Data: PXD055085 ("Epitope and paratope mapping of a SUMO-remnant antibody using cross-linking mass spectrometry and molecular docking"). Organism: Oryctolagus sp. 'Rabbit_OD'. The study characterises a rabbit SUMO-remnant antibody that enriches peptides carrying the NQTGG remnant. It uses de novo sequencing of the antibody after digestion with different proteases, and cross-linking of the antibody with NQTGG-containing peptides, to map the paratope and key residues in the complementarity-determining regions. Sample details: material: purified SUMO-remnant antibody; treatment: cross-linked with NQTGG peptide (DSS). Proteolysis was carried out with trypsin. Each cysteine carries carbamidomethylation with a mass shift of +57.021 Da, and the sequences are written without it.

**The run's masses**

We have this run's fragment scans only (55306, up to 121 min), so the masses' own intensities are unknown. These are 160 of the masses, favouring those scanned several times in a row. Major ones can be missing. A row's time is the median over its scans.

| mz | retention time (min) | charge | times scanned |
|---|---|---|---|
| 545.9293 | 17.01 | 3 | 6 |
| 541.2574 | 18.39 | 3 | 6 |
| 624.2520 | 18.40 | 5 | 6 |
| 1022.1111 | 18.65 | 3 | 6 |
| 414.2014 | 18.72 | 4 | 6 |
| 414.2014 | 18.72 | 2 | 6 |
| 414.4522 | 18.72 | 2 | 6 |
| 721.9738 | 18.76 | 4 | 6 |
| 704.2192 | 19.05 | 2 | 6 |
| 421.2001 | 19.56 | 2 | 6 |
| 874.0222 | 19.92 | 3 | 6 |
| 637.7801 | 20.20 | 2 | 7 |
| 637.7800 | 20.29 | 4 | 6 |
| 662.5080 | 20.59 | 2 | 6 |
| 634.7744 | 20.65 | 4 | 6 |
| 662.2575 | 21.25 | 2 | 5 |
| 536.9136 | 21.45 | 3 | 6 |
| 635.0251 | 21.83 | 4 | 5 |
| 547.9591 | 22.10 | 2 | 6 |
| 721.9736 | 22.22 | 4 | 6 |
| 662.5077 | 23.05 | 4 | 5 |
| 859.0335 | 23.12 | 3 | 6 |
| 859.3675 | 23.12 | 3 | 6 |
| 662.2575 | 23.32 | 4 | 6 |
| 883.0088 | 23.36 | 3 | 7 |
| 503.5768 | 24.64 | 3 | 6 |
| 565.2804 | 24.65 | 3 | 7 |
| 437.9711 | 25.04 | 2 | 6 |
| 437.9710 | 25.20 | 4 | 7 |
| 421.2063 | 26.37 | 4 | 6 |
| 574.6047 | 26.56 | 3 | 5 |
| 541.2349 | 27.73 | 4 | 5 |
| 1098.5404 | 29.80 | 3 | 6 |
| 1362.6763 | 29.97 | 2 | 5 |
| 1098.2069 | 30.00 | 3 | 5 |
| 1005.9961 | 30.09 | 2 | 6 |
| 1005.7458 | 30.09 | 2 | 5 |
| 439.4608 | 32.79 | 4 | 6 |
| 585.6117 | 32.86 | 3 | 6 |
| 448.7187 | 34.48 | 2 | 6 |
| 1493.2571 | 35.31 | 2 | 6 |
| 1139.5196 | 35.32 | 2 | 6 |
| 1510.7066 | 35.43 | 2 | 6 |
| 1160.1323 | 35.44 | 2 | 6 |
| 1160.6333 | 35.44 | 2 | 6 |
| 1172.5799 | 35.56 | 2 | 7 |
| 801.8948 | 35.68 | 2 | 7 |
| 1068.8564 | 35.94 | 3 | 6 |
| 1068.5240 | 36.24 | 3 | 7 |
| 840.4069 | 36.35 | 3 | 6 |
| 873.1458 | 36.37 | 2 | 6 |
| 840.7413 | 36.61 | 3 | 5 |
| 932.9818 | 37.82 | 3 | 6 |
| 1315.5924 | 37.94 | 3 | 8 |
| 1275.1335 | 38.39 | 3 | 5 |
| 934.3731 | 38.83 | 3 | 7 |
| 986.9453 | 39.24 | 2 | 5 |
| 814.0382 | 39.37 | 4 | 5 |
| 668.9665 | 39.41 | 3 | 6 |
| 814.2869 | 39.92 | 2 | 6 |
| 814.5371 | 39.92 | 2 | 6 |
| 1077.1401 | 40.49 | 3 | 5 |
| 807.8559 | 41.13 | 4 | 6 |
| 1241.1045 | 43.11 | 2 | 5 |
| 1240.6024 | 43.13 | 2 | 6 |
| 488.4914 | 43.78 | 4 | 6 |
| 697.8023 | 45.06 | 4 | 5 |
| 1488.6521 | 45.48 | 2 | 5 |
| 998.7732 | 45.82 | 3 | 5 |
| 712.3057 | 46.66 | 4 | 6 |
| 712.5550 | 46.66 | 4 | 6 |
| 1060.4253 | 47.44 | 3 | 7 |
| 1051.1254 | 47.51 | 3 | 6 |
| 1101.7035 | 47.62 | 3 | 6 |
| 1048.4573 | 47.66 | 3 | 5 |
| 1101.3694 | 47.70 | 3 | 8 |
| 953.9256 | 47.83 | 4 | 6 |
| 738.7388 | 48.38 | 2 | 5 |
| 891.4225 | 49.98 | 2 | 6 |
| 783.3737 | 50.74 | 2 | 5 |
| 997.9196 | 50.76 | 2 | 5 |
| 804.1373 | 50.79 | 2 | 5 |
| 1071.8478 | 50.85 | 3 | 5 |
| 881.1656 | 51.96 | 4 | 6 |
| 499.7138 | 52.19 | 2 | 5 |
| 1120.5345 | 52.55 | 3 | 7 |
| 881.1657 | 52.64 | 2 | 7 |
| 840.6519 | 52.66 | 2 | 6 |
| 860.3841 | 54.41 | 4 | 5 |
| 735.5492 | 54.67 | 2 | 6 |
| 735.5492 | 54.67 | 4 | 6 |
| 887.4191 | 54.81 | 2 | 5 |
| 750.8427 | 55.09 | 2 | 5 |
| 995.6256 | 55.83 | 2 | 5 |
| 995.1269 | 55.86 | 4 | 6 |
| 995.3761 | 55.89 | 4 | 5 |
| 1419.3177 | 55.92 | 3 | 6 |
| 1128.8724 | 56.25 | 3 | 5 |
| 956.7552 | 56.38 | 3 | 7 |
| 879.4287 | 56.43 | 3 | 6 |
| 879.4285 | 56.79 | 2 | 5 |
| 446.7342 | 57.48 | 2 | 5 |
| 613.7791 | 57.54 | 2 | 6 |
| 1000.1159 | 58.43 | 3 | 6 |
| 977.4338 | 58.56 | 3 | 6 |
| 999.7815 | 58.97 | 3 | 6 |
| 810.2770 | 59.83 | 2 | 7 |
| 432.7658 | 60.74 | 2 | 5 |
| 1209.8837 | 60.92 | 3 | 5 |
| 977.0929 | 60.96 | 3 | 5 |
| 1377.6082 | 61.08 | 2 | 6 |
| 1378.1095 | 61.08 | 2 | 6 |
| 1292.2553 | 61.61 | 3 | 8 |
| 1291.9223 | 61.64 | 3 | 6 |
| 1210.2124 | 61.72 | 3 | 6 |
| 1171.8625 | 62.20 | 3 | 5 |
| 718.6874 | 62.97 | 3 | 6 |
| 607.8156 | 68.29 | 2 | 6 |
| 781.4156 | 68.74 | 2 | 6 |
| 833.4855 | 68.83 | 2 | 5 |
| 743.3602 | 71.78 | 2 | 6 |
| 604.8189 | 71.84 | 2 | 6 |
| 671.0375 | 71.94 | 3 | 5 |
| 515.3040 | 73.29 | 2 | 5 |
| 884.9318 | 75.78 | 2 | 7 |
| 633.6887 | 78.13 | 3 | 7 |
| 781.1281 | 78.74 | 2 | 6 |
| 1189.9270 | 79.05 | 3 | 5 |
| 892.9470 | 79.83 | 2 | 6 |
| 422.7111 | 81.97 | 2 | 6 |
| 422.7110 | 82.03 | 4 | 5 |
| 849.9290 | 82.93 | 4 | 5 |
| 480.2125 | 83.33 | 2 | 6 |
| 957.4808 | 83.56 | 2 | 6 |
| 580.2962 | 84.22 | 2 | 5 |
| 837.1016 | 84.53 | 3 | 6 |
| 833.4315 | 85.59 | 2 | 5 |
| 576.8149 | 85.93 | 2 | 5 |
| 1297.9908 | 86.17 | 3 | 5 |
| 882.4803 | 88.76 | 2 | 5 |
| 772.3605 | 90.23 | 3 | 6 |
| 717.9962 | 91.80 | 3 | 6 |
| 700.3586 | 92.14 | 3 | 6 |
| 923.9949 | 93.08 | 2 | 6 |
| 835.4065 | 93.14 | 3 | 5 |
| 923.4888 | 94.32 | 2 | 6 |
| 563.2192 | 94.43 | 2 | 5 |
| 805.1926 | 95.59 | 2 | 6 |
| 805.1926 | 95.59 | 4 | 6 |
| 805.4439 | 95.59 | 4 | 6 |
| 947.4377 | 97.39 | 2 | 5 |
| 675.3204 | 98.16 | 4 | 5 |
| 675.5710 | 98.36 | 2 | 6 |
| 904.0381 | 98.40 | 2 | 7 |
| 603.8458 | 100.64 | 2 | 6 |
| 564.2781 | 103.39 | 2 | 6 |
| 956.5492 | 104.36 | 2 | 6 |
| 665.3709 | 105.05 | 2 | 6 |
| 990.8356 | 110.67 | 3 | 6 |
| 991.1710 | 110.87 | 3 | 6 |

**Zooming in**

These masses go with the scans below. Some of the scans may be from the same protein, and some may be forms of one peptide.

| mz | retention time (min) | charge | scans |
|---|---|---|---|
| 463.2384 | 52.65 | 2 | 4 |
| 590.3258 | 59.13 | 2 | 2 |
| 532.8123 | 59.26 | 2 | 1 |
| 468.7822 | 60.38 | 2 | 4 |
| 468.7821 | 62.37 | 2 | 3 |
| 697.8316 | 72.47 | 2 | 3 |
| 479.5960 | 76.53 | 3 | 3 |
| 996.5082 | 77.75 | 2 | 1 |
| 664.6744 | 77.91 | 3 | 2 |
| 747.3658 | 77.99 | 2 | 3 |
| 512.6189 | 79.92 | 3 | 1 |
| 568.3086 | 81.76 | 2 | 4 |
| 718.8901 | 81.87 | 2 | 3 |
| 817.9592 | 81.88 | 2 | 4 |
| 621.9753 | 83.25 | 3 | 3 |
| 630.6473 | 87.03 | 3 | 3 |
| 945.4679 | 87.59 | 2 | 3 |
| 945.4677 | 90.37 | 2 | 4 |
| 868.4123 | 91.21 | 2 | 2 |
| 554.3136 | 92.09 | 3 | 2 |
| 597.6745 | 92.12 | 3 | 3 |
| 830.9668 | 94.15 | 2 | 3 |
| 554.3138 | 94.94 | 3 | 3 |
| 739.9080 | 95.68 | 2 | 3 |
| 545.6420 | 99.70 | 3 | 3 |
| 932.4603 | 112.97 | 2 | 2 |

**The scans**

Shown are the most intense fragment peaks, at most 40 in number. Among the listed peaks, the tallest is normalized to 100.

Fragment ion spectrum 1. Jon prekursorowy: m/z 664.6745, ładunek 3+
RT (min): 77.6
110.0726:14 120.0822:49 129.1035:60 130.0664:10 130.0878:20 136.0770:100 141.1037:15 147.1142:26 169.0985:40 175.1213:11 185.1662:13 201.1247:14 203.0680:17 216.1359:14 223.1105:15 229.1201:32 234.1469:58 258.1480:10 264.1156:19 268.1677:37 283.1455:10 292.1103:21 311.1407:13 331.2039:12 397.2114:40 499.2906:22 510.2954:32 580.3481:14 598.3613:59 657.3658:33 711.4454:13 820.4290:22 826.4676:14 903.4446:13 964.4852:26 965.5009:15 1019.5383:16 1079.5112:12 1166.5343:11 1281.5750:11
Candidates, best first:
  KTTPAVLDSDGSYFLYSK, very high, 99%
Ion assignments:
120.08 immonium F
129.10 y1-H2O
130.09 y1-NH3
136.08 immonium Y
141.10 int(PA-CO)
147.11 y1
169.10 int(PA)
201.12 int(LD-CO)
203.07 int(DS)
216.14 y2-H2O
229.12 int(LD)
234.15 y2
268.17 int(PAV)
283.15 int(YF-CO)
311.14 int(YF)
331.20 b3
397.21 y3
499.29 b5
510.30 y4
580.35 b6-H2O
598.36 b6
657.37 y5
711.45 b7
820.43 y6
826.47 b8
964.49 y8
1079.51 y9
1166.53 y10
1281.58 y11

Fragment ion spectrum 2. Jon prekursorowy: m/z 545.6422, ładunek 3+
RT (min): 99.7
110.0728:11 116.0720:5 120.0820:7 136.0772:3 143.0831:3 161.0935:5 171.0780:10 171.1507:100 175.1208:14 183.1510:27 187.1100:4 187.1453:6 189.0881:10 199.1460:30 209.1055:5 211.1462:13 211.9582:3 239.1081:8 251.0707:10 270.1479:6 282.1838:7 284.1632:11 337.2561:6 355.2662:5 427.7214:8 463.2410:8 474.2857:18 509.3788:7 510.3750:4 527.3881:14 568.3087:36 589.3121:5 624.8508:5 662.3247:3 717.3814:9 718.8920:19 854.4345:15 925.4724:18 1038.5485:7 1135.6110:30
Candidates, best first:
  VVSTLPIAHQDWLR, very high, 99%
Ion assignments:
110.07 immonium H
161.09 int(ST-CO)
171.08 int(ST-H2O)
171.15 a2
175.12 y1
183.15 int(LP-CO)
187.11 int(VS)
189.09 int(ST)
199.15 b2
209.11 int(AH)
211.15 int(LP)
282.18 int(PIA)
427.72 y6^2+
463.24 y7^2+
474.29 y3
568.31 y9^2+
589.31 y4
624.85 y10^2+
717.38 y5
718.89 y12^2+
854.43 y6
925.47 y7
1038.55 y8
1135.61 y9

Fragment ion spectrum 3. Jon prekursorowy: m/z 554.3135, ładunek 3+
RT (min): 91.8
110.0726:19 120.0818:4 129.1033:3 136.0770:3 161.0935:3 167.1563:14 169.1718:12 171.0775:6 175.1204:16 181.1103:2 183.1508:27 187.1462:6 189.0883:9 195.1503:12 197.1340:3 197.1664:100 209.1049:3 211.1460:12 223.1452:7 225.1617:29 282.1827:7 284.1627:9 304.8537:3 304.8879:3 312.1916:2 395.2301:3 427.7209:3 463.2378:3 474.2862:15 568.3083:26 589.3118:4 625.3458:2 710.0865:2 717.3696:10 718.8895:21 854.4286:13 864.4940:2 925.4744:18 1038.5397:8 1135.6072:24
Compared with scan 2, this peptide measures about 26.01 Da heavier. The peaks in common include that scan's y6, y6^2+, y7, y7^2+, y8, y9, y9^2+ and y12^2+. Shifted by that mass: that scan's b2 to 225.16.
Candidates, best first:
  [+26.0157]-VVSTLPIAHQDWLR, moderate, 80%
Ion assignments:
110.07 immonium H
161.09 int(ST-CO)
171.08 int(ST-H2O)
175.12 y1
181.11 int(AH-CO)
183.15 int(LP-CO)
189.09 int(ST)
197.17 a2
209.10 int(AH)
211.15 int(LP)
225.16 b2
282.18 int(PIA)
312.19 b3
395.23 b4-H2O
427.72 y6^2+
463.24 y7^2+
474.29 y3
568.31 y9^2+
589.31 y4
717.37 y5
718.89 y12^2+
854.43 y6
925.47 y7
1038.54 y8
1135.61 y9

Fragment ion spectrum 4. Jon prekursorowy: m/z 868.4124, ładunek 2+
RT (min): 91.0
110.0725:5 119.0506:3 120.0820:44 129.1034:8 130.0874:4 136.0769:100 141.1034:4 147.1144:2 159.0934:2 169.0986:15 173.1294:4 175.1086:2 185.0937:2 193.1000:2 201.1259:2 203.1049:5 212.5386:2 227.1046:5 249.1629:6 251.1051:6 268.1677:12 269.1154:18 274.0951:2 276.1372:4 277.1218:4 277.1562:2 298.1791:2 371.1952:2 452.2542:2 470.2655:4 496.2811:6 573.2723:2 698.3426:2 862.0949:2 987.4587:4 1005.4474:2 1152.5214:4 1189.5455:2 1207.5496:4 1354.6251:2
Candidates, best first:
  TTPAVLDSDGSYFLYS, high, 90%
Ion assignments:
120.08 immonium F
136.08 immonium Y
141.10 int(PA-CO)
169.10 int(PA)
175.11 a2
185.09 b2-H2O
203.10 b2
249.16 int(LY-CO)
251.11 y2-H2O
268.17 int(PAV)
269.12 y2
277.16 int(LY)
371.20 b4
452.25 b5-H2O
470.27 b5
496.28 int(PAVLD)
1189.55 b12-H2O
1207.55 b12
1354.63 b13

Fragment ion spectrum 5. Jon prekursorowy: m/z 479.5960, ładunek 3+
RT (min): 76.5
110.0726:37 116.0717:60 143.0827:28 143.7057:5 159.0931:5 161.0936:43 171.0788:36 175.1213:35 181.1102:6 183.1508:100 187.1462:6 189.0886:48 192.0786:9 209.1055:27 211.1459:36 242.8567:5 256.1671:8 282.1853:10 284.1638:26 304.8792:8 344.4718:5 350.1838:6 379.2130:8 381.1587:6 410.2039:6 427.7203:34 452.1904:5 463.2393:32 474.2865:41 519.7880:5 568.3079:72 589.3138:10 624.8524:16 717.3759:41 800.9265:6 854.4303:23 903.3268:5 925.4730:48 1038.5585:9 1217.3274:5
Against scan 2, the neutral mass is about 198.14 Da lighter. Recurring here: scan 2's y5, y6, y6^2+, y7, y7^2+, y8, y9^2+ and y10^2+.
Candidates, best first:
  STLPIAHQDWLR, very high, 99%
Ion assignments:
110.07 immonium H
159.09 immonium W
161.09 a2
171.08 b2-H2O
175.12 y1
181.11 int(AH-CO)
183.15 int(LP-CO)
189.09 b2
209.11 int(AH)
211.15 int(LP)
282.19 int(PIA)
284.16 b3-H2O
350.18 y5-H2O^2+
427.72 y6^2+
452.19 int(AHQD)
463.24 y7^2+
474.29 y3
519.79 y8^2+
568.31 y9^2+
589.31 y4
624.85 y10^2+
717.38 y5
854.43 y6
925.47 y7
1038.56 y8

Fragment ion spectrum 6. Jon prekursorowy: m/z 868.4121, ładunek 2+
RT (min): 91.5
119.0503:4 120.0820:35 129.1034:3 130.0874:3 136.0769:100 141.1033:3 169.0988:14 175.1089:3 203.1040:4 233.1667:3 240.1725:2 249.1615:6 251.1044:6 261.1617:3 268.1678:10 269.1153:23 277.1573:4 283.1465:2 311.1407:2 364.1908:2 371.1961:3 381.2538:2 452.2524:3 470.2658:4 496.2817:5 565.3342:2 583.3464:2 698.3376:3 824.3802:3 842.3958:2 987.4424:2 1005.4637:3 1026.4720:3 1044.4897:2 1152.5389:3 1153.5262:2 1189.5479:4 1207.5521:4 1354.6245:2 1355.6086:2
Same precursor as scan 4. The peaks in common include that scan's b2, b4, b5, b12, b13 and y2.
Candidates, best first:
  TTPAVLDSDGSYFLYS, very high, 99%
Ion assignments:
120.08 immonium F
136.08 immonium Y
141.10 int(PA-CO)
169.10 int(PA)
175.11 a2
203.10 b2
233.17 int(FL-CO)
249.16 int(LY-CO)
251.10 y2-H2O
261.16 int(FL)
268.17 int(PAV)
269.12 y2
277.16 int(LY)
283.15 int(YF-CO)
311.14 int(YF)
364.19 y3-H2O
371.20 b4
381.25 int(PAVL)
452.25 b5-H2O
470.27 b5
496.28 int(PAVLD)
565.33 b6-H2O
583.35 b6
1026.47 b11-H2O
1044.49 b11
1189.55 b12-H2O
1207.55 b12
1354.62 b13

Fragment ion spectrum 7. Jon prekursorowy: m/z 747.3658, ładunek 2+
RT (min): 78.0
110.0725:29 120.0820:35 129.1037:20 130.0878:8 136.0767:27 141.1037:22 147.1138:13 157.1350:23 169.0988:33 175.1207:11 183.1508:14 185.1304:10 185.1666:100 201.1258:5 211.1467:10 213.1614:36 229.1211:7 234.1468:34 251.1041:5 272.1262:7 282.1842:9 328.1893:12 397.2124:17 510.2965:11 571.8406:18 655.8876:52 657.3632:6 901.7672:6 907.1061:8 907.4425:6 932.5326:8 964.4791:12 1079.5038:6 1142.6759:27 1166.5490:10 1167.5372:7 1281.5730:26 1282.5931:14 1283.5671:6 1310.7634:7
Against scan 1, the neutral mass is about 498.28 Da lighter. Shared peaks include scan 1's y2, y3, y4, y5, y8, y9, y10 and y11. Shifted by that mass: scan 1's b7 to 213.16 (b2 here), b8 to 328.19 (b3 here).
Candidates, best first:
  VLDSDGSYFLYSK, very high, 98%
Ion assignments:
120.08 immonium F
129.10 y1-H2O
130.09 y1-NH3
136.08 immonium Y
147.11 y1
185.17 a2
201.13 int(LD-CO)
213.16 b2
229.12 int(LD)
234.15 y2
251.10 int(SY)
328.19 b3
397.21 y3
510.30 y4
657.36 y5
964.48 y8
1079.50 y9
1166.55 y10
1281.57 y11

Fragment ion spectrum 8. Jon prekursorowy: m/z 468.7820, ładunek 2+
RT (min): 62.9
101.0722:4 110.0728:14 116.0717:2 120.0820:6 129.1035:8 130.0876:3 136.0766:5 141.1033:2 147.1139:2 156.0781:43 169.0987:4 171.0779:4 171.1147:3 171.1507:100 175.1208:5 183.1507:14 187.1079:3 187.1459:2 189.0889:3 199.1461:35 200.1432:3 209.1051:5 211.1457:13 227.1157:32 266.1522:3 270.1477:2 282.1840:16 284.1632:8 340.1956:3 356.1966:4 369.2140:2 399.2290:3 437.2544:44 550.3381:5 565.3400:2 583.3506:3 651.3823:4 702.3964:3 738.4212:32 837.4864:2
Relative to scan 2, the neutral mass is about 698.36 Da lighter. The peaks in common include that scan's b2. Shifted by that mass: scan 2's y6 to 156.08 (y1 here), y7 to 227.12 (y2 here), y9 to 437.25 (y4 here).
Candidates, best first:
  VVSTLPIAH, very high, 99%
Ion assignments:
110.07 immonium H
156.08 y1
169.10 int(VS-H2O)
171.08 int(ST-H2O)
171.15 a2
183.15 int(LP-CO)
187.11 int(VS)
189.09 int(ST)
199.15 b2
209.11 y2-H2O
211.15 int(LP)
227.12 y2
282.18 int(PIA)
369.21 b4-H2O
399.23 int(STLP)
437.25 y4
550.34 y5
651.38 y6
738.42 y7
837.49 y8

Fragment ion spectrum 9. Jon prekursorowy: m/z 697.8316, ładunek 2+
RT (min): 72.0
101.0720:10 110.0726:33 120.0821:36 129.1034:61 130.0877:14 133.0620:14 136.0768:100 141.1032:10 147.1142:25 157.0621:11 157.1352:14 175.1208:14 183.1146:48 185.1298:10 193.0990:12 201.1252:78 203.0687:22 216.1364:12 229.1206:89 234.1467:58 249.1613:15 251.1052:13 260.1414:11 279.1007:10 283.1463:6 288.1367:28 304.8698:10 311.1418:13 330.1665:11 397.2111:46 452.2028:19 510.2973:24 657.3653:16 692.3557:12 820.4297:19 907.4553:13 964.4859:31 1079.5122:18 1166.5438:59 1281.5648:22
Against scan 7, this peptide measures about 99.07 Da lighter. The peaks in common include scan 7's y2, y3, y4, y5, y8, y9, y10 and y11. Moved by the same mass: that scan's b3 to 229.12 (b2 here).
Candidates, best first:
  LDSDGSYFLYSK, very high, 98%
Ion assignments:
120.08 immonium F
129.10 y1-H2O
130.09 y1-NH3
136.08 immonium Y
147.11 y1
201.13 a2
203.07 int(DS)
216.14 y2-H2O
229.12 b2
234.15 y2
251.11 int(SY)
283.15 int(YF-CO)
311.14 int(YF)
397.21 y3
510.30 y4
657.37 y5
820.43 y6
907.46 y7
964.49 y8
1079.51 y9
1166.54 y10
1281.56 y11

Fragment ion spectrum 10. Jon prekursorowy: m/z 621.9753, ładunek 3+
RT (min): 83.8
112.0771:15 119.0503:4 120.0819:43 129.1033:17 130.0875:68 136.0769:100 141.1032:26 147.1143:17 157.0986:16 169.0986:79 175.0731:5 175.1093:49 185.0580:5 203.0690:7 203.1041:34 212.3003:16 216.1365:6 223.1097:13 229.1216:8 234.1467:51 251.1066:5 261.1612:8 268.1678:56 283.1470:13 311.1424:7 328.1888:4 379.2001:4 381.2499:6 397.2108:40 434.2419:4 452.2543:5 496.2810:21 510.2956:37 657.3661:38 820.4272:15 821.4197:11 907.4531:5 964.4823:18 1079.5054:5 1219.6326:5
Relative to scan 1, this peptide measures about 128.10 Da lighter. The peaks in common include that scan's y1, y2, y3, y4, y5, y6, y8 and y9. Shifted by that mass: scan 1's b3 to 203.10 (b2 here).
Candidates, best first:
  TTPAVLDSDGSYFLYSK, very high, 99%
Ion assignments:
120.08 immonium F
129.10 y1-H2O
130.09 y1-NH3
136.08 immonium Y
141.10 int(PA-CO)
147.11 y1
169.10 int(PA)
175.07 int(DS-CO)
175.11 a2
185.06 int(DS-H2O)
203.07 int(DS)
203.10 b2
216.14 y2-H2O
223.11 int(SY-CO)
229.12 int(LD)
234.15 y2
251.11 int(SY)
261.16 int(FL)
268.17 int(PAV)
283.15 int(YF-CO)
311.14 int(YF)
328.19 int(VLD)
379.20 y3-H2O
381.25 int(PAVL)
397.21 y3
452.25 b5-H2O
496.28 int(PAVLD)
510.30 y4
657.37 y5
820.43 y6
907.45 y7
964.48 y8
1079.51 y9

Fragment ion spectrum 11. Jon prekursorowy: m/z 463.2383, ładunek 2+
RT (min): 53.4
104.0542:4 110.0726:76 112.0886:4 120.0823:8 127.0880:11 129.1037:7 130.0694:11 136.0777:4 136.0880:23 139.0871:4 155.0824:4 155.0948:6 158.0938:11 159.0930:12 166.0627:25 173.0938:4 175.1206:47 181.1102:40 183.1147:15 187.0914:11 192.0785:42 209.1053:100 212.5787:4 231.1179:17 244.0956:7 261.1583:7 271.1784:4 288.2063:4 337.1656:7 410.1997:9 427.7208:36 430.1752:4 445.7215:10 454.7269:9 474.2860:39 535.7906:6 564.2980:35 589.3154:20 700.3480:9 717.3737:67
Against scan 5, this peptide measures about 511.30 Da lighter. The peaks in common include scan 5's y1, y3, y4, y5 and y6^2+.
Candidates, best first:
  AHQDWLR, very high, 99%
Ion assignments:
110.07 immonium H
112.09 immonium R-NH3
158.09 y1-NH3
159.09 immonium W
175.12 y1
181.11 a2
209.11 b2
244.10 int(QD)
271.18 y2-NH3
288.21 y2
337.17 b3
427.72 y6^2+
430.18 int(QDW)
454.73 precursor-NH3^2+
474.29 y3
589.32 y4
700.35 y5-NH3
717.37 y5

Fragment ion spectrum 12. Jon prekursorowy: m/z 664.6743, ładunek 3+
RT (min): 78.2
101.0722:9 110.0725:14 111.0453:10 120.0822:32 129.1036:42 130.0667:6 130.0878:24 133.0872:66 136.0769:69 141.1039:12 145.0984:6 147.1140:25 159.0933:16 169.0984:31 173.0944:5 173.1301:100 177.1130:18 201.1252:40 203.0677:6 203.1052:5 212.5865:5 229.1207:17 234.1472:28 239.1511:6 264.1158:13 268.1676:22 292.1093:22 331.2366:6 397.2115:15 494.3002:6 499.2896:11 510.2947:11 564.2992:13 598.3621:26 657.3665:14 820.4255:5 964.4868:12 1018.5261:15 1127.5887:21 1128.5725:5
The same precursor as scan 1. Recurring here: scan 1's b6, y1, y2, y3, y4, y5, y6 and y8.
Candidates, best first:
  KTTPAVLDSDGSYFLYSK, very high, 99%
Ion assignments:
120.08 immonium F
129.10 y1-H2O
130.09 y1-NH3
136.08 immonium Y
147.11 y1
234.15 y2
268.17 int(PAV)
397.21 y3
499.29 b5
510.29 y4
598.36 b6
657.37 y5
820.43 y6
964.49 y8

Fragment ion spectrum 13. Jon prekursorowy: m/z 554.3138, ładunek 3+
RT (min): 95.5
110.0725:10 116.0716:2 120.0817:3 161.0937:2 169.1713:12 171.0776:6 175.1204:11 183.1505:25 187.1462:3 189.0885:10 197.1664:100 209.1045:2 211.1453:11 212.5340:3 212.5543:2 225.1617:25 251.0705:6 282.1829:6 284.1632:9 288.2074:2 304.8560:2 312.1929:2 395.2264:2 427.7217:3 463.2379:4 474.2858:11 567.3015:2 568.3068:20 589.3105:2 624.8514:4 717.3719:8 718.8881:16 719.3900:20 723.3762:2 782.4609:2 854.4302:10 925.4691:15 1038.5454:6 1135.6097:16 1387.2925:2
Relative to scan 2, the neutral mass is about 26.01 Da heavier. Shared peaks include scan 2's y6^2+, y7, y7^2+, y8, y9, y9^2+, y10^2+ and y12^2+. Moved by the same mass: scan 2's b2 to 225.16.
Candidates, best first:
  [+26.0157]-VVSTLPIAHQDWLR, moderate, 80%
Ion assignments:
110.07 immonium H
161.09 int(ST-CO)
171.08 int(ST-H2O)
175.12 y1
183.15 int(LP-CO)
189.09 int(ST)
197.17 a2
209.10 int(AH)
211.15 int(LP)
225.16 b2
282.18 int(PIA)
288.21 y2
312.19 b3
395.23 b4-H2O
427.72 y6^2+
463.24 y7^2+
474.29 y3
568.31 y9^2+
589.31 y4
624.85 y10^2+
717.37 y5
718.89 y12^2+
719.39 y12^2+ isotope
854.43 y6
925.47 y7
1038.55 y8
1135.61 y9

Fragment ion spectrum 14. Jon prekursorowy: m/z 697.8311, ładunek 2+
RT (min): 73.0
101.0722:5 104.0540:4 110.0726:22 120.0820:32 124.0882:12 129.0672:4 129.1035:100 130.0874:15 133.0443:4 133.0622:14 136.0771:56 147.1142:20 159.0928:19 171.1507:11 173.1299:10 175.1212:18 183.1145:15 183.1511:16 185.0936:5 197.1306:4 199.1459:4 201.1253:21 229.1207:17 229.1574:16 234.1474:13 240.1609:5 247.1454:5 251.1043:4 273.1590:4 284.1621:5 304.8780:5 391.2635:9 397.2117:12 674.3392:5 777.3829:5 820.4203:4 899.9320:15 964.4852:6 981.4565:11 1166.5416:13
Same precursor as scan 9. Shared peaks include that scan's b2, y1, y2, y3, y8 and y10.
Candidates, best first:
  LDSDGSYFLYSK, very high, 98%
Ion assignments:
120.08 immonium F
129.10 y1-H2O
130.09 y1-NH3
136.08 immonium Y
147.11 y1
201.13 a2
229.12 b2
234.15 y2
397.21 y3
964.49 y8
1166.54 y10

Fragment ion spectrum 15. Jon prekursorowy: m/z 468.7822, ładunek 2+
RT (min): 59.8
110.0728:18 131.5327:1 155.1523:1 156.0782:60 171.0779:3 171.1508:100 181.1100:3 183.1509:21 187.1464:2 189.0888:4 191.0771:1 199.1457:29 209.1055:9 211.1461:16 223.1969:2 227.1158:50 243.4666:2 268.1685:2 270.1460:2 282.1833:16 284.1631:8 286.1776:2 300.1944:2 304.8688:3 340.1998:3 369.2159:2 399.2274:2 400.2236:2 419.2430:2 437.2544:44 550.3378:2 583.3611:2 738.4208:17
Same precursor as scan 8, but 3 min earlier. Recurring here: that scan's b2, y1, y2, y4, y5 and y7.
Candidates, best first:
  VVSTLPIAH, very high, 99%
Ion assignments:
110.07 immonium H
156.08 y1
171.08 int(ST-H2O)
171.15 a2
183.15 int(LP-CO)
189.09 int(ST)
199.15 b2
209.11 y2-H2O
211.15 int(LP)
227.12 y2
268.17 b3-H2O
282.18 int(PIA)
286.18 b3
340.20 y3
369.22 b4-H2O
399.23 int(STLP)
419.24 y4-H2O
437.25 y4
550.34 y5
738.42 y7

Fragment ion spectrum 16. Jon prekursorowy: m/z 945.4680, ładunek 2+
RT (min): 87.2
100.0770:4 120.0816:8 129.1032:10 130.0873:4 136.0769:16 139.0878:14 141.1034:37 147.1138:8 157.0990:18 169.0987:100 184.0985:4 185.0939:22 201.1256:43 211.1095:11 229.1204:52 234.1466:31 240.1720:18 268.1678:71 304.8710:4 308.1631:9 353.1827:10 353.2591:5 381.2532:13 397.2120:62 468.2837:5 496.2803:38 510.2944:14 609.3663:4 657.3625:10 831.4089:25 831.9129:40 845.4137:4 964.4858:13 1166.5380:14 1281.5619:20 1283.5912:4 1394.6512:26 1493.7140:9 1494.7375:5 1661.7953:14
Against scan 10, the neutral mass is about 26.02 Da heavier. Recurring here: that scan's y1, y2, y4, y5 and y8. Shifted by that mass: that scan's b2 to 229.12.
Candidates, best first:
  [+26.0157]-TTPAVLDSDGSYFLYSK, high, 85%
Ion assignments:
100.08 a1
120.08 immonium F
129.10 y1-H2O
130.09 y1-NH3
136.08 immonium Y
141.10 int(PA-CO)
147.11 y1
169.10 int(PA)
201.13 a2
211.11 b2-H2O
229.12 b2
234.15 y2
268.17 int(PAV)
308.16 b3-H2O
381.25 int(PAVL)
397.21 b4
468.28 a5
496.28 b5
510.29 y4
609.37 b6
657.36 y5
831.41 y15^2+
831.91 y15^2+ isotope
964.49 y8
1166.54 y10
1281.56 y11
1394.65 y12
1493.71 b14
1661.80 y15

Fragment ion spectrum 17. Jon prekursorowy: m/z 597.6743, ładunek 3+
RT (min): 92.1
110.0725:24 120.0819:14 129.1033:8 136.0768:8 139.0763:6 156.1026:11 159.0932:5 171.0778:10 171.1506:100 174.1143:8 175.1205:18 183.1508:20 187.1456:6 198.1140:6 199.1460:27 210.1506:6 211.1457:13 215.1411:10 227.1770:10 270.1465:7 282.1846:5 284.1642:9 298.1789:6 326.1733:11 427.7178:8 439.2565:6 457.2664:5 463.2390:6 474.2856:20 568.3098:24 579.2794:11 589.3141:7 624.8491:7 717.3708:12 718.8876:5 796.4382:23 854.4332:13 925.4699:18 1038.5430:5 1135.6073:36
Against scan 2, the neutral mass is about 156.10 Da heavier. The peaks in common include that scan's y6^2+, y7, y7^2+, y8, y9, y9^2+, y10^2+ and y12^2+.
Candidates, best first:
  RVVSTLPIAHQDWLR, very high, 99%
Ion assignments:
110.07 immonium H
120.08 b2-NH3^2+
159.09 immonium W
175.12 y1
282.18 int(PIA)
427.72 y6^2+
463.24 y7^2+
474.29 y3
568.31 y9^2+
589.31 y4
624.85 y10^2+
717.37 y5
718.89 y12^2+
854.43 y6
925.47 y7
1038.54 y8
1135.61 y9

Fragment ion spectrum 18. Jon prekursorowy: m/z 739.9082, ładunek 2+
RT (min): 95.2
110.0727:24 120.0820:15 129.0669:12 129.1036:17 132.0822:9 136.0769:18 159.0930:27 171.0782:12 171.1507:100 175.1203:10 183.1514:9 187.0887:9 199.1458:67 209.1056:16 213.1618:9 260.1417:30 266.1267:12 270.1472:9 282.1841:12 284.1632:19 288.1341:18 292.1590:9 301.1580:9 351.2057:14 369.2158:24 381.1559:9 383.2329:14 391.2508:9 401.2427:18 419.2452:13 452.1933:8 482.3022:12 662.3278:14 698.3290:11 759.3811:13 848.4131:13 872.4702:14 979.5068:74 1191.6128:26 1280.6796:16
Compared with scan 2, this peptide measures about 156.10 Da lighter. Shared peaks include that scan's b2. Moved by the same mass: scan 2's y6 to 698.33 (y5 here), y9 to 979.51 (y8 here).
Candidates, best first:
  VVSTLPIAHQDWL, low, 60%
Ion assignments:
110.07 immonium H
159.09 immonium W
171.15 a2
199.15 b2
266.13 int(HQ)
369.22 b4-H2O
401.24 int(VSTL)
482.30 b5-H2O
662.33 int(PIAHQD)
698.33 y5
979.51 y8
1280.68 y11

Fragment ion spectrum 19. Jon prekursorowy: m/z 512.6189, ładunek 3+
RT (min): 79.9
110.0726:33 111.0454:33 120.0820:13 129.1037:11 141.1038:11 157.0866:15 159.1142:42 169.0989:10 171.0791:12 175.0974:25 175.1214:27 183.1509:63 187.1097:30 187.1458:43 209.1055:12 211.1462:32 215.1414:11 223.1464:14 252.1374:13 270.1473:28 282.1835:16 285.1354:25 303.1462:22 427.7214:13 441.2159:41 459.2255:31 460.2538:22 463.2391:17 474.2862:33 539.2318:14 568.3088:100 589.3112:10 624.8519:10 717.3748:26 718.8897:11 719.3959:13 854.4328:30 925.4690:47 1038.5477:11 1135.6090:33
Against scan 5, the neutral mass is about 99.07 Da heavier. The peaks in common include scan 5's y5, y6, y6^2+, y7, y7^2+, y8, y9^2+ and y10^2+.
Candidates, best first:
  VSTLPIAHQDWLR, very high, 99%
Ion assignments:
110.07 immonium H
159.11 a2
169.10 b2-H2O
175.12 y1
183.15 int(LP-CO)
187.11 b2
187.15 int(TL-CO)
209.11 int(AH)
211.15 int(LP)
215.14 int(TL)
270.15 b3-H2O
282.18 int(PIA)
427.72 y6^2+
463.24 y7^2+
474.29 y3
568.31 y9^2+
589.31 y4
624.85 y10^2+
717.37 y5
718.89 y12^2+
719.40 y12^2+ isotope
854.43 y6
925.47 y7
1038.55 y8
1135.61 y9

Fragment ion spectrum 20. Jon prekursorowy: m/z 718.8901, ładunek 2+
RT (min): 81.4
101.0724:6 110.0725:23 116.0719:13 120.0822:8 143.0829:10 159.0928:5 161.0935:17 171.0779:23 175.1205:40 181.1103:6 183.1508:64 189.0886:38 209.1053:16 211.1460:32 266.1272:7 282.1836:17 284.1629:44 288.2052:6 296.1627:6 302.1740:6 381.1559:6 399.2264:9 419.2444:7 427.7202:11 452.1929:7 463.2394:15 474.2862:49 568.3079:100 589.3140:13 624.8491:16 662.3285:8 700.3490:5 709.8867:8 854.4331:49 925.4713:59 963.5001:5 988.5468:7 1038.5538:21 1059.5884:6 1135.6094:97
The same neutral mass as scan 5, at another charge, but 5 min later. The peaks in common include that scan's y4, y6, y6^2+, y7, y7^2+, y8, y9^2+ and y10^2+.
Candidates, best first:
  STLPIAHQDWLR, very high, 99%
Ion assignments:
101.07 immonium Q
110.07 immonium H
159.09 immonium W
161.09 a2
171.08 b2-H2O
175.12 y1
181.11 int(AH-CO)
183.15 int(LP-CO)
189.09 b2
209.11 int(AH)
211.15 int(LP)
266.13 int(HQ)
282.18 int(PIA)
284.16 b3-H2O
288.21 y2
302.17 b3
381.16 int(HQD)
399.23 b4
419.24 int(PIAH)
427.72 y6^2+
452.19 int(AHQD)
463.24 y7^2+
474.29 y3
568.31 y9^2+
589.31 y4
624.85 y10^2+
662.33 int(PIAHQD)
700.35 y5-NH3
709.89 precursor-H2O^2+
854.43 y6
925.47 y7
963.50 b9
1038.55 y8
1135.61 y9

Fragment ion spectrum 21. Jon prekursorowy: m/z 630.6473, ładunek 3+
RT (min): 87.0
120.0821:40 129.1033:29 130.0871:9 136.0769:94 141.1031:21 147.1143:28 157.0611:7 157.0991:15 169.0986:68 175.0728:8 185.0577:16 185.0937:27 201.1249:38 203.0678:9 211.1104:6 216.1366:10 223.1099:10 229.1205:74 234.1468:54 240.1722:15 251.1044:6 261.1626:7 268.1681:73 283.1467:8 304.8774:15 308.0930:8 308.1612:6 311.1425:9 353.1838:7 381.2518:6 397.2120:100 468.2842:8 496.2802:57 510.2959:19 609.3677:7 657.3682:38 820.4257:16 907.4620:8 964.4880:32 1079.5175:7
The same neutral mass as scan 16, in a different charge state and at about the same time. Recurring here: scan 16's b4, b5, b6, y1, y2, y4, y5 and y8.
Candidates, best first:
  [+26.0157]-TTPAVLDSDGSYFLYSK, high, 85%
Ion assignments:
120.08 immonium F
129.10 y1-H2O
130.09 y1-NH3
136.08 immonium Y
141.10 int(PA-CO)
147.11 y1
169.10 int(PA)
175.07 int(DS-CO)
185.06 int(DS-H2O)
201.12 a2
203.07 int(DS)
211.11 b2-H2O
216.14 y2-H2O
223.11 int(SY-CO)
229.12 b2
234.15 y2
251.10 int(SY)
261.16 int(FL)
268.17 int(PAV)
283.15 int(YF-CO)
308.16 b3-H2O
311.14 int(YF)
381.25 int(PAVL)
397.21 b4
468.28 a5
496.28 b5
510.30 y4
609.37 b6
657.37 y5
820.43 y6
907.46 y7
964.49 y8
1079.52 y9

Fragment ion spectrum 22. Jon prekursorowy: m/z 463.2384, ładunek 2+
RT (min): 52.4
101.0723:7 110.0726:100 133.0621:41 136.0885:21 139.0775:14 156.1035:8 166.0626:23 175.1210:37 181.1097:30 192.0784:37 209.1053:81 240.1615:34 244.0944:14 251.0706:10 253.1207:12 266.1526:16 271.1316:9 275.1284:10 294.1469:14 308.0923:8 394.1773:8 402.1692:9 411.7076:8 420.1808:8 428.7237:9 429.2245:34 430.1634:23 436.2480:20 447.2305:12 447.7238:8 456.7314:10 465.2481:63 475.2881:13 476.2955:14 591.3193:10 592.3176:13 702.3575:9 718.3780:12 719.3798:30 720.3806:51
Candidates, best first: unassigned

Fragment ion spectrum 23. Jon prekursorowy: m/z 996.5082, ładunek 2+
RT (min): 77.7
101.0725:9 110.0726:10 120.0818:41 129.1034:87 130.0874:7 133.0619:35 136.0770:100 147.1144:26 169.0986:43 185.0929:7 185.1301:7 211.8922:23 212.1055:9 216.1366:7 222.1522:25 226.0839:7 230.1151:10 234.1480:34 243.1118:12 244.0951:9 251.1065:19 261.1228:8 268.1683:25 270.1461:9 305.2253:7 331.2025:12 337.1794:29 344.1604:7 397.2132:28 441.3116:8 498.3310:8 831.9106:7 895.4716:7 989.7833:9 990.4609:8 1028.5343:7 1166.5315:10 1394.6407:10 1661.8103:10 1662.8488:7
The same neutral mass as scan 1, at another charge and at about the same time. Shared peaks include scan 1's b3, y1, y2, y3 and y10.
Candidates, best first:
  KTTPAVLDSDGSYFLYSK, high, 90%
Ion assignments:
120.08 immonium F
129.10 y1-H2O
130.09 y1-NH3
136.08 immonium Y
147.11 y1
169.10 int(PA)
216.14 y2-H2O
234.15 y2
251.11 int(SY)
268.17 int(PAV)
270.15 int(TPA)
331.20 b3
397.21 y3
895.47 b9-H2O
1028.53 b10
1166.53 y10
1394.64 y12
1661.81 y15

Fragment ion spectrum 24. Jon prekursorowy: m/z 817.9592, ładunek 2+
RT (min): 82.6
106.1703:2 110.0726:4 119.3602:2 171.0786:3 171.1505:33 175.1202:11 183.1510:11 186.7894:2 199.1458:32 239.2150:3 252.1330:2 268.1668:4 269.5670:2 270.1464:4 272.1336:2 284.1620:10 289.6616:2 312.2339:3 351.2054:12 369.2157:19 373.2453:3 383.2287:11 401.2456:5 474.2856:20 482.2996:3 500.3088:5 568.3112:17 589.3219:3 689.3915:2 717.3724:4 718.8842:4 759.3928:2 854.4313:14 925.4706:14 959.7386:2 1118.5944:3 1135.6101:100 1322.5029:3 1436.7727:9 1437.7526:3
Same neutral mass as scan 2, at another charge, but 17 min earlier. The peaks in common include scan 2's y1, y3, y5, y6, y7, y9, y9^2+ and y12^2+.
Candidates, best first:
  VVSTLPIAHQDWLR, very high, 99%
Ion assignments:
110.07 immonium H
171.15 a2
175.12 y1
199.15 b2
268.17 b3-H2O
369.22 b4-H2O
401.25 int(VSTL)
474.29 y3
482.30 b5-H2O
500.31 b5
568.31 y9^2+
717.37 y5
718.88 y12^2+
854.43 y6
925.47 y7
1135.61 y9
1436.77 y12

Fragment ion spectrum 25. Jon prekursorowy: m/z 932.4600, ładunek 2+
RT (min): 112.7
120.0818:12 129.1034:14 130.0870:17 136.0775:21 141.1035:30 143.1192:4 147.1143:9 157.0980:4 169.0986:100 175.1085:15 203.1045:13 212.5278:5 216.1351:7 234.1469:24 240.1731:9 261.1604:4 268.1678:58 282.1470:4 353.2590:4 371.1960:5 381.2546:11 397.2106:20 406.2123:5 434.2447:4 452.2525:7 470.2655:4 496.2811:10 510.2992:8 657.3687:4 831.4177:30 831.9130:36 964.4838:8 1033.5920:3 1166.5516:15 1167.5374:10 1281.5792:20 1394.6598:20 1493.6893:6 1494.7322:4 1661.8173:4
Same neutral mass as scan 10, in a different charge state, but 29 min later. Shared peaks include that scan's b2, y1, y2, y3, y4, y5 and y8.
Candidates, best first:
  TTPAVLDSDGSYFLYSK, very high, 99%
Ion assignments:
120.08 immonium F
129.10 y1-H2O
130.09 y1-NH3
136.08 immonium Y
141.10 int(PA-CO)
147.11 y1
169.10 int(PA)
175.11 a2
203.10 b2
216.14 y2-H2O
234.15 y2
261.16 int(FL)
268.17 int(PAV)
282.15 b3-H2O
371.20 b4
381.25 int(PAVL)
397.21 y3
452.25 b5-H2O
470.27 b5
496.28 int(PAVLD)
510.30 y4
657.37 y5
831.42 y15^2+
831.91 y15^2+ isotope
964.48 y8
1166.55 y10
1281.58 y11
1394.66 y12
1661.82 y15

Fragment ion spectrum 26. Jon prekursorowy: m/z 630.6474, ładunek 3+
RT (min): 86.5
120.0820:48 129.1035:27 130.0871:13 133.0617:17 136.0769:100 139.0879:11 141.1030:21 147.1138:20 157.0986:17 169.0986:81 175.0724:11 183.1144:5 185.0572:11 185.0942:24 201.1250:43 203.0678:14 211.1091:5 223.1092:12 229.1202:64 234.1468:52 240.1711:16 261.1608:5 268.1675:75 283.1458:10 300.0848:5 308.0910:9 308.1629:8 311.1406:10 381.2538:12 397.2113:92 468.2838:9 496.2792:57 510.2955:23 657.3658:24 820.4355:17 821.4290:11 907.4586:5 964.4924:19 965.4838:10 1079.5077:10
Same precursor as scan 21. Recurring here: scan 21's y1, y2, y4, y5, y6, y7, y8 and y9.
Candidates, best first:
  [+26.0157]-TTPAVLDSDGSYFLYSK, high, 85%
Ion assignments:
120.08 immonium F
129.10 y1-H2O
130.09 y1-NH3
136.08 immonium Y
141.10 int(PA-CO)
147.11 y1
169.10 int(PA)
175.07 int(DS-CO)
185.06 int(DS-H2O)
201.13 a2
203.07 int(DS)
211.11 b2-H2O
229.12 b2
234.15 y2
261.16 int(FL)
268.17 int(PAV)
283.15 int(YF-CO)
308.16 b3-H2O
311.14 int(YF)
381.25 int(PAVL)
397.21 b4
468.28 a5
496.28 b5
510.30 y4
657.37 y5
820.44 y6
907.46 y7
964.49 y8
1079.51 y9

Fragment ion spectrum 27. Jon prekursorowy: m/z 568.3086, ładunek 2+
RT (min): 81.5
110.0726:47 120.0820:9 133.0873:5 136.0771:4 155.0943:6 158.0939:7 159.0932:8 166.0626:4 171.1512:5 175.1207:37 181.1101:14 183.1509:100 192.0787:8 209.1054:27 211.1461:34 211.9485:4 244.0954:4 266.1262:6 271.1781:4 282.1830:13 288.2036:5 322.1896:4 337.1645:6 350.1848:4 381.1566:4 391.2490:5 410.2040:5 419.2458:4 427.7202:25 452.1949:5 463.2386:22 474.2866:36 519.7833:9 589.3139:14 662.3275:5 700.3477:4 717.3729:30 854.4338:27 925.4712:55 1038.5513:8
Relative to scan 11, the neutral mass is about 210.14 Da heavier. The peaks in common include that scan's y1, y2, y3, y4, y5 and y6^2+. Shifted by that mass: scan 11's b2 to 419.25 (b4 here).
Candidates, best first:
  PIAHQDWLR, very high, 99%
Ion assignments:
110.07 immonium H
158.09 y1-NH3
159.09 immonium W
175.12 y1
181.11 int(AH-CO)
183.15 a2
209.11 int(AH)
211.15 b2
244.10 int(QD)
266.13 int(HQ)
271.18 y2-NH3
282.18 b3
288.20 y2
322.19 int(IAH)
337.16 int(AHQ)
350.18 y5-H2O^2+
381.16 int(HQD)
391.25 a4
419.25 b4
427.72 y6^2+
452.19 int(AHQD)
463.24 y7^2+
474.29 y3
519.78 y8^2+
589.31 y4
662.33 b6
700.35 y5-NH3
717.37 y5
854.43 y6
925.47 y7
1038.55 y8

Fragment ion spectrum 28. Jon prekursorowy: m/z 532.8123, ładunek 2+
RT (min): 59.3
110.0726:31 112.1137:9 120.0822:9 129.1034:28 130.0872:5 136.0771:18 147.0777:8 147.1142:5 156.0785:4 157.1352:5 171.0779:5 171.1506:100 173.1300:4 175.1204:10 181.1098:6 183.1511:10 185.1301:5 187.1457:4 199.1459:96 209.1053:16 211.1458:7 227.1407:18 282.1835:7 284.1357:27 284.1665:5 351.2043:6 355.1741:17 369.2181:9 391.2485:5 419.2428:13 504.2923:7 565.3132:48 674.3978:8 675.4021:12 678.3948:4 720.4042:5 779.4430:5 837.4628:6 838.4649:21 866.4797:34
Against scan 15, the neutral mass is about 128.06 Da heavier. Recurring here: scan 15's b2. Moved by the same mass: scan 15's y1 to 284.14 (y2 here), y2 to 355.17 (y3 here), y4 to 565.31 (y5 here), y5 to 678.39 (y6 here), y7 to 866.48 (y8 here).
Candidates, best first:
  VVSTLPIAHQ, very high, 99%
Ion assignments:
110.07 immonium H
147.08 y1
157.14 int(IA-CO)
171.15 a2
181.11 int(AH-CO)
183.15 int(LP-CO)
185.13 int(IA)
199.15 b2
209.11 int(AH)
211.15 int(LP)
282.18 int(PIA)
284.14 y2
355.17 y3
369.22 b4-H2O
419.24 int(PIAH)
565.31 y5
678.39 y6
779.44 y7
866.48 y8

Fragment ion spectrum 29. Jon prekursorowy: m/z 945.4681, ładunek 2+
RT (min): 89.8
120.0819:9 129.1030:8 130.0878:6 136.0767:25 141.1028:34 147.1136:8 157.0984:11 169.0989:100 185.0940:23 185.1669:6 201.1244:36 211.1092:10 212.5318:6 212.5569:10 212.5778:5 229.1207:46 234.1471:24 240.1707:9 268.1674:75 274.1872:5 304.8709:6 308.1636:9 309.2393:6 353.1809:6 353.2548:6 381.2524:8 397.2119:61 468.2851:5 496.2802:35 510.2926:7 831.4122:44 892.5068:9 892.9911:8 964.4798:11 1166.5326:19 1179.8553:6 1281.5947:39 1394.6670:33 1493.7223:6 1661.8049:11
Same precursor as scan 16, but 3 min later. The peaks in common include that scan's y1, y2, y4, y8, y10, y12, y15 and y15^2+.
Candidates, best first:
  [+26.0157]-TTPAVLDSDGSYFLYSK, high, 85%
Ion assignments:
120.08 immonium F
129.10 y1-H2O
130.09 y1-NH3
136.08 immonium Y
141.10 int(PA-CO)
147.11 y1
169.10 int(PA)
201.12 a2
211.11 b2-H2O
229.12 b2
234.15 y2
268.17 int(PAV)
308.16 b3-H2O
381.25 int(PAVL)
397.21 b4
468.29 a5
496.28 b5
510.29 y4
831.41 y15^2+
964.48 y8
1166.53 y10
1281.59 y11
1394.67 y12
1493.72 b14
1661.80 y15

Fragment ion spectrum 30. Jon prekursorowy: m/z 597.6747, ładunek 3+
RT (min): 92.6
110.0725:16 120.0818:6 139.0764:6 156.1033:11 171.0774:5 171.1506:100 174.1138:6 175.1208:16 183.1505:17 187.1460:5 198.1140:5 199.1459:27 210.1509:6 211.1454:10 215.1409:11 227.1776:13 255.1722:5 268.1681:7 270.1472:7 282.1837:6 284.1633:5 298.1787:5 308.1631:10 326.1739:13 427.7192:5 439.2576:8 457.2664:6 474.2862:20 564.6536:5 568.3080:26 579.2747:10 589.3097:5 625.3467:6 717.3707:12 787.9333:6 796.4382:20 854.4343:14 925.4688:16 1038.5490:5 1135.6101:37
Same precursor as scan 17. Shared peaks include scan 17's y4, y5, y6, y6^2+, y7, y8, y9 and y9^2+.
Candidates, best first:
  RVVSTLPIAHQDWLR, very high, 99%
Ion assignments:
110.07 immonium H
120.08 b2-NH3^2+
175.12 y1
282.18 int(PIA)
427.72 y6^2+
474.29 y3
568.31 y9^2+
589.31 y4
717.37 y5
854.43 y6
925.47 y7
1038.55 y8
1135.61 y9

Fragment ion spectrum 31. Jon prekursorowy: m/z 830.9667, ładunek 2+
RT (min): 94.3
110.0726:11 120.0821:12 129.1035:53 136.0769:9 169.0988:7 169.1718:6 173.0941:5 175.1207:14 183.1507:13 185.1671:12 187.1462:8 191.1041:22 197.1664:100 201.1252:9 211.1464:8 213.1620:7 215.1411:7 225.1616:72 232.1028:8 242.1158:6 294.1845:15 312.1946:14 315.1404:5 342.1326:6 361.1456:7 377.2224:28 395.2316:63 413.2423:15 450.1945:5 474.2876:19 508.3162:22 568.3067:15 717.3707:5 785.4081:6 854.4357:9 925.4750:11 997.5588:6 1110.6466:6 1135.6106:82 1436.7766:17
Against scan 2, the neutral mass is about 26.01 Da heavier. Shared peaks include scan 2's y1, y3, y5, y6, y7, y9 and y9^2+. Shifted by that mass: scan 2's b2 to 225.16.
Candidates, best first:
  [+26.0157]-VVSTLPIAHQDWLR, high, 85%
Ion assignments:
110.07 immonium H
175.12 y1
183.15 int(LP-CO)
187.15 int(TL-CO)
197.17 a2
211.15 int(LP)
215.14 int(TL)
225.16 b2
294.18 b3-H2O
312.19 b3
395.23 b4-H2O
413.24 b4
474.29 y3
508.32 b5-H2O
568.31 y9^2+
717.37 y5
854.44 y6
925.48 y7
1135.61 y9
1436.78 y12

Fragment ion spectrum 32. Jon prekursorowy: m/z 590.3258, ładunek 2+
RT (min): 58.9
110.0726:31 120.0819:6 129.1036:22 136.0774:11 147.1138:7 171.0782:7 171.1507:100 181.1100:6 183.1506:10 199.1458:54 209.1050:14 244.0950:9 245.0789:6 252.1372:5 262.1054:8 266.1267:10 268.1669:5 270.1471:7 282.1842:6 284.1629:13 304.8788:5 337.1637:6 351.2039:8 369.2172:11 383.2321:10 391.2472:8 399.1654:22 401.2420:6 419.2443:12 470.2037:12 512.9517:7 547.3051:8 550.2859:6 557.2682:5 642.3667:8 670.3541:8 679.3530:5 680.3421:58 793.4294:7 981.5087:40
Relative to scan 28, this peptide measures about 115.03 Da heavier. Shared peaks include that scan's b2. Moved by the same mass: that scan's y1 to 262.11 (y2 here), y2 to 399.17 (y3 here), y3 to 470.20 (y4 here), y5 to 680.34 (y6 here), y6 to 793.43 (y7 here).
Candidates, best first:
  VVSTLPIAHQD, very high, 99%
Ion assignments:
110.07 immonium H
171.15 a2
181.11 int(AH-CO)
199.15 b2
209.11 int(AH)
244.10 y2-H2O
245.08 y2-NH3
262.11 y2
266.13 int(HQ)
268.17 b3-H2O
282.18 int(PIA)
337.16 int(AHQ)
369.22 b4-H2O
399.17 y3
401.24 int(VSTL)
419.24 int(PIAH)
470.20 y4
547.31 int(PIAHQ)
680.34 y6
793.43 y7
981.51 y9

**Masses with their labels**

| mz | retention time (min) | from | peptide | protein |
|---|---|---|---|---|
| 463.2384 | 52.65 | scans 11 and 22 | AHQDWLR | a variant or close relative of Ig gamma chain C region (P01870) |
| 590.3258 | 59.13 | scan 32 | VVSTLPIAHQD | a variant or close relative of Ig gamma chain C region (P01870) |
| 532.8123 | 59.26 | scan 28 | VVSTLPIAHQ | a variant or close relative of Ig gamma chain C region (P01870) |
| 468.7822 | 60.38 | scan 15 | VVSTLPIAH | a variant or close relative of Ig gamma chain C region (P01870) |
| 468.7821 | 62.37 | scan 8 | VVSTLPIAH | a variant or close relative of Ig gamma chain C region (P01870) |
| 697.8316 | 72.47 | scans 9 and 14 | LDSDGSYFLYSK | a variant or close relative of Ig gamma chain C region (P01870) |
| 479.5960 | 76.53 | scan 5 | STLPIAHQDWLR | a variant or close relative of Ig gamma chain C region (P01870) |
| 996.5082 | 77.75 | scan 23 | KTTPAVLDSDGSYFLYSK | a variant or close relative of Ig gamma chain C region (P01870) |
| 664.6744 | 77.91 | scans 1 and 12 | KTTPAVLDSDGSYFLYSK | a variant or close relative of Ig gamma chain C region (P01870) |
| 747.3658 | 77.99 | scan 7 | VLDSDGSYFLYSK | a variant or close relative of Ig gamma chain C region (P01870) |
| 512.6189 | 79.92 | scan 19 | VSTLPIAHQDWLR | a variant or close relative of Ig gamma chain C region (P01870) |
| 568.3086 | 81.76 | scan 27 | PIAHQDWLR | a variant or close relative of Ig gamma chain C region (P01870) |
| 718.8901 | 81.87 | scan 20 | STLPIAHQDWLR | a variant or close relative of Ig gamma chain C region (P01870) |
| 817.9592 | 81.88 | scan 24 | VVSTLPIAHQDWLR | a variant or close relative of Ig gamma chain C region (P01870) |
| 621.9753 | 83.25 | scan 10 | TTPAVLDSDGSYFLYSK | a variant or close relative of Ig gamma chain C region (P01870) |
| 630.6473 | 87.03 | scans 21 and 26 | [+26.0157]-TTPAVLDSDGSYFLYSK | a variant or close relative of Ig gamma chain C region (P01870) |
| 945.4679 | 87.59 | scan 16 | [+26.0157]-TTPAVLDSDGSYFLYSK | a variant or close relative of Ig gamma chain C region (P01870) |
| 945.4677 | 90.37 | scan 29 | [+26.0157]-TTPAVLDSDGSYFLYSK | a variant or close relative of Ig gamma chain C region (P01870) |
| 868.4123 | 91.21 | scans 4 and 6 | TTPAVLDSDGSYFLYS | a variant or close relative of Ig gamma chain C region (P01870) |
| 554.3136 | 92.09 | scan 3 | [+26.0157]-VVSTLPIAHQDWLR (uncertain) | a variant or close relative of Ig gamma chain C region (P01870), if the peptide is right |
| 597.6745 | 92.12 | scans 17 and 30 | RVVSTLPIAHQDWLR | a variant or close relative of Ig gamma chain C region (P01870) |
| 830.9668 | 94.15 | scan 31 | [+26.0157]-VVSTLPIAHQDWLR | a variant or close relative of Ig gamma chain C region (P01870) |
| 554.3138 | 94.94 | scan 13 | [+26.0157]-VVSTLPIAHQDWLR (uncertain) | a variant or close relative of Ig gamma chain C region (P01870), if the peptide is right |
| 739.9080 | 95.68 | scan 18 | VVSTLPIAHQDWL (uncertain) | a variant or close relative of Ig gamma chain C region (P01870), if the peptide is right |
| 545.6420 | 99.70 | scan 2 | VVSTLPIAHQDWLR | a variant or close relative of Ig gamma chain C region (P01870) |
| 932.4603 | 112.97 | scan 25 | TTPAVLDSDGSYFLYSK | a variant or close relative of Ig gamma chain C region (P01870) |

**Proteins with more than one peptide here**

- Scans 1, 2, 4, 5, 6, 7, 8, 9, 10, 11, 12, 14, 15, 16, 17, 19, 20, 21, 23, 24, 25, 26, 27, 28, 29, 30, 31 and 32: 14 peptides of Ig gamma chain C region (P01870, Oryctolagus cuniculus) or of its close relatives. Scans 3, 13 and 18 may belong here too.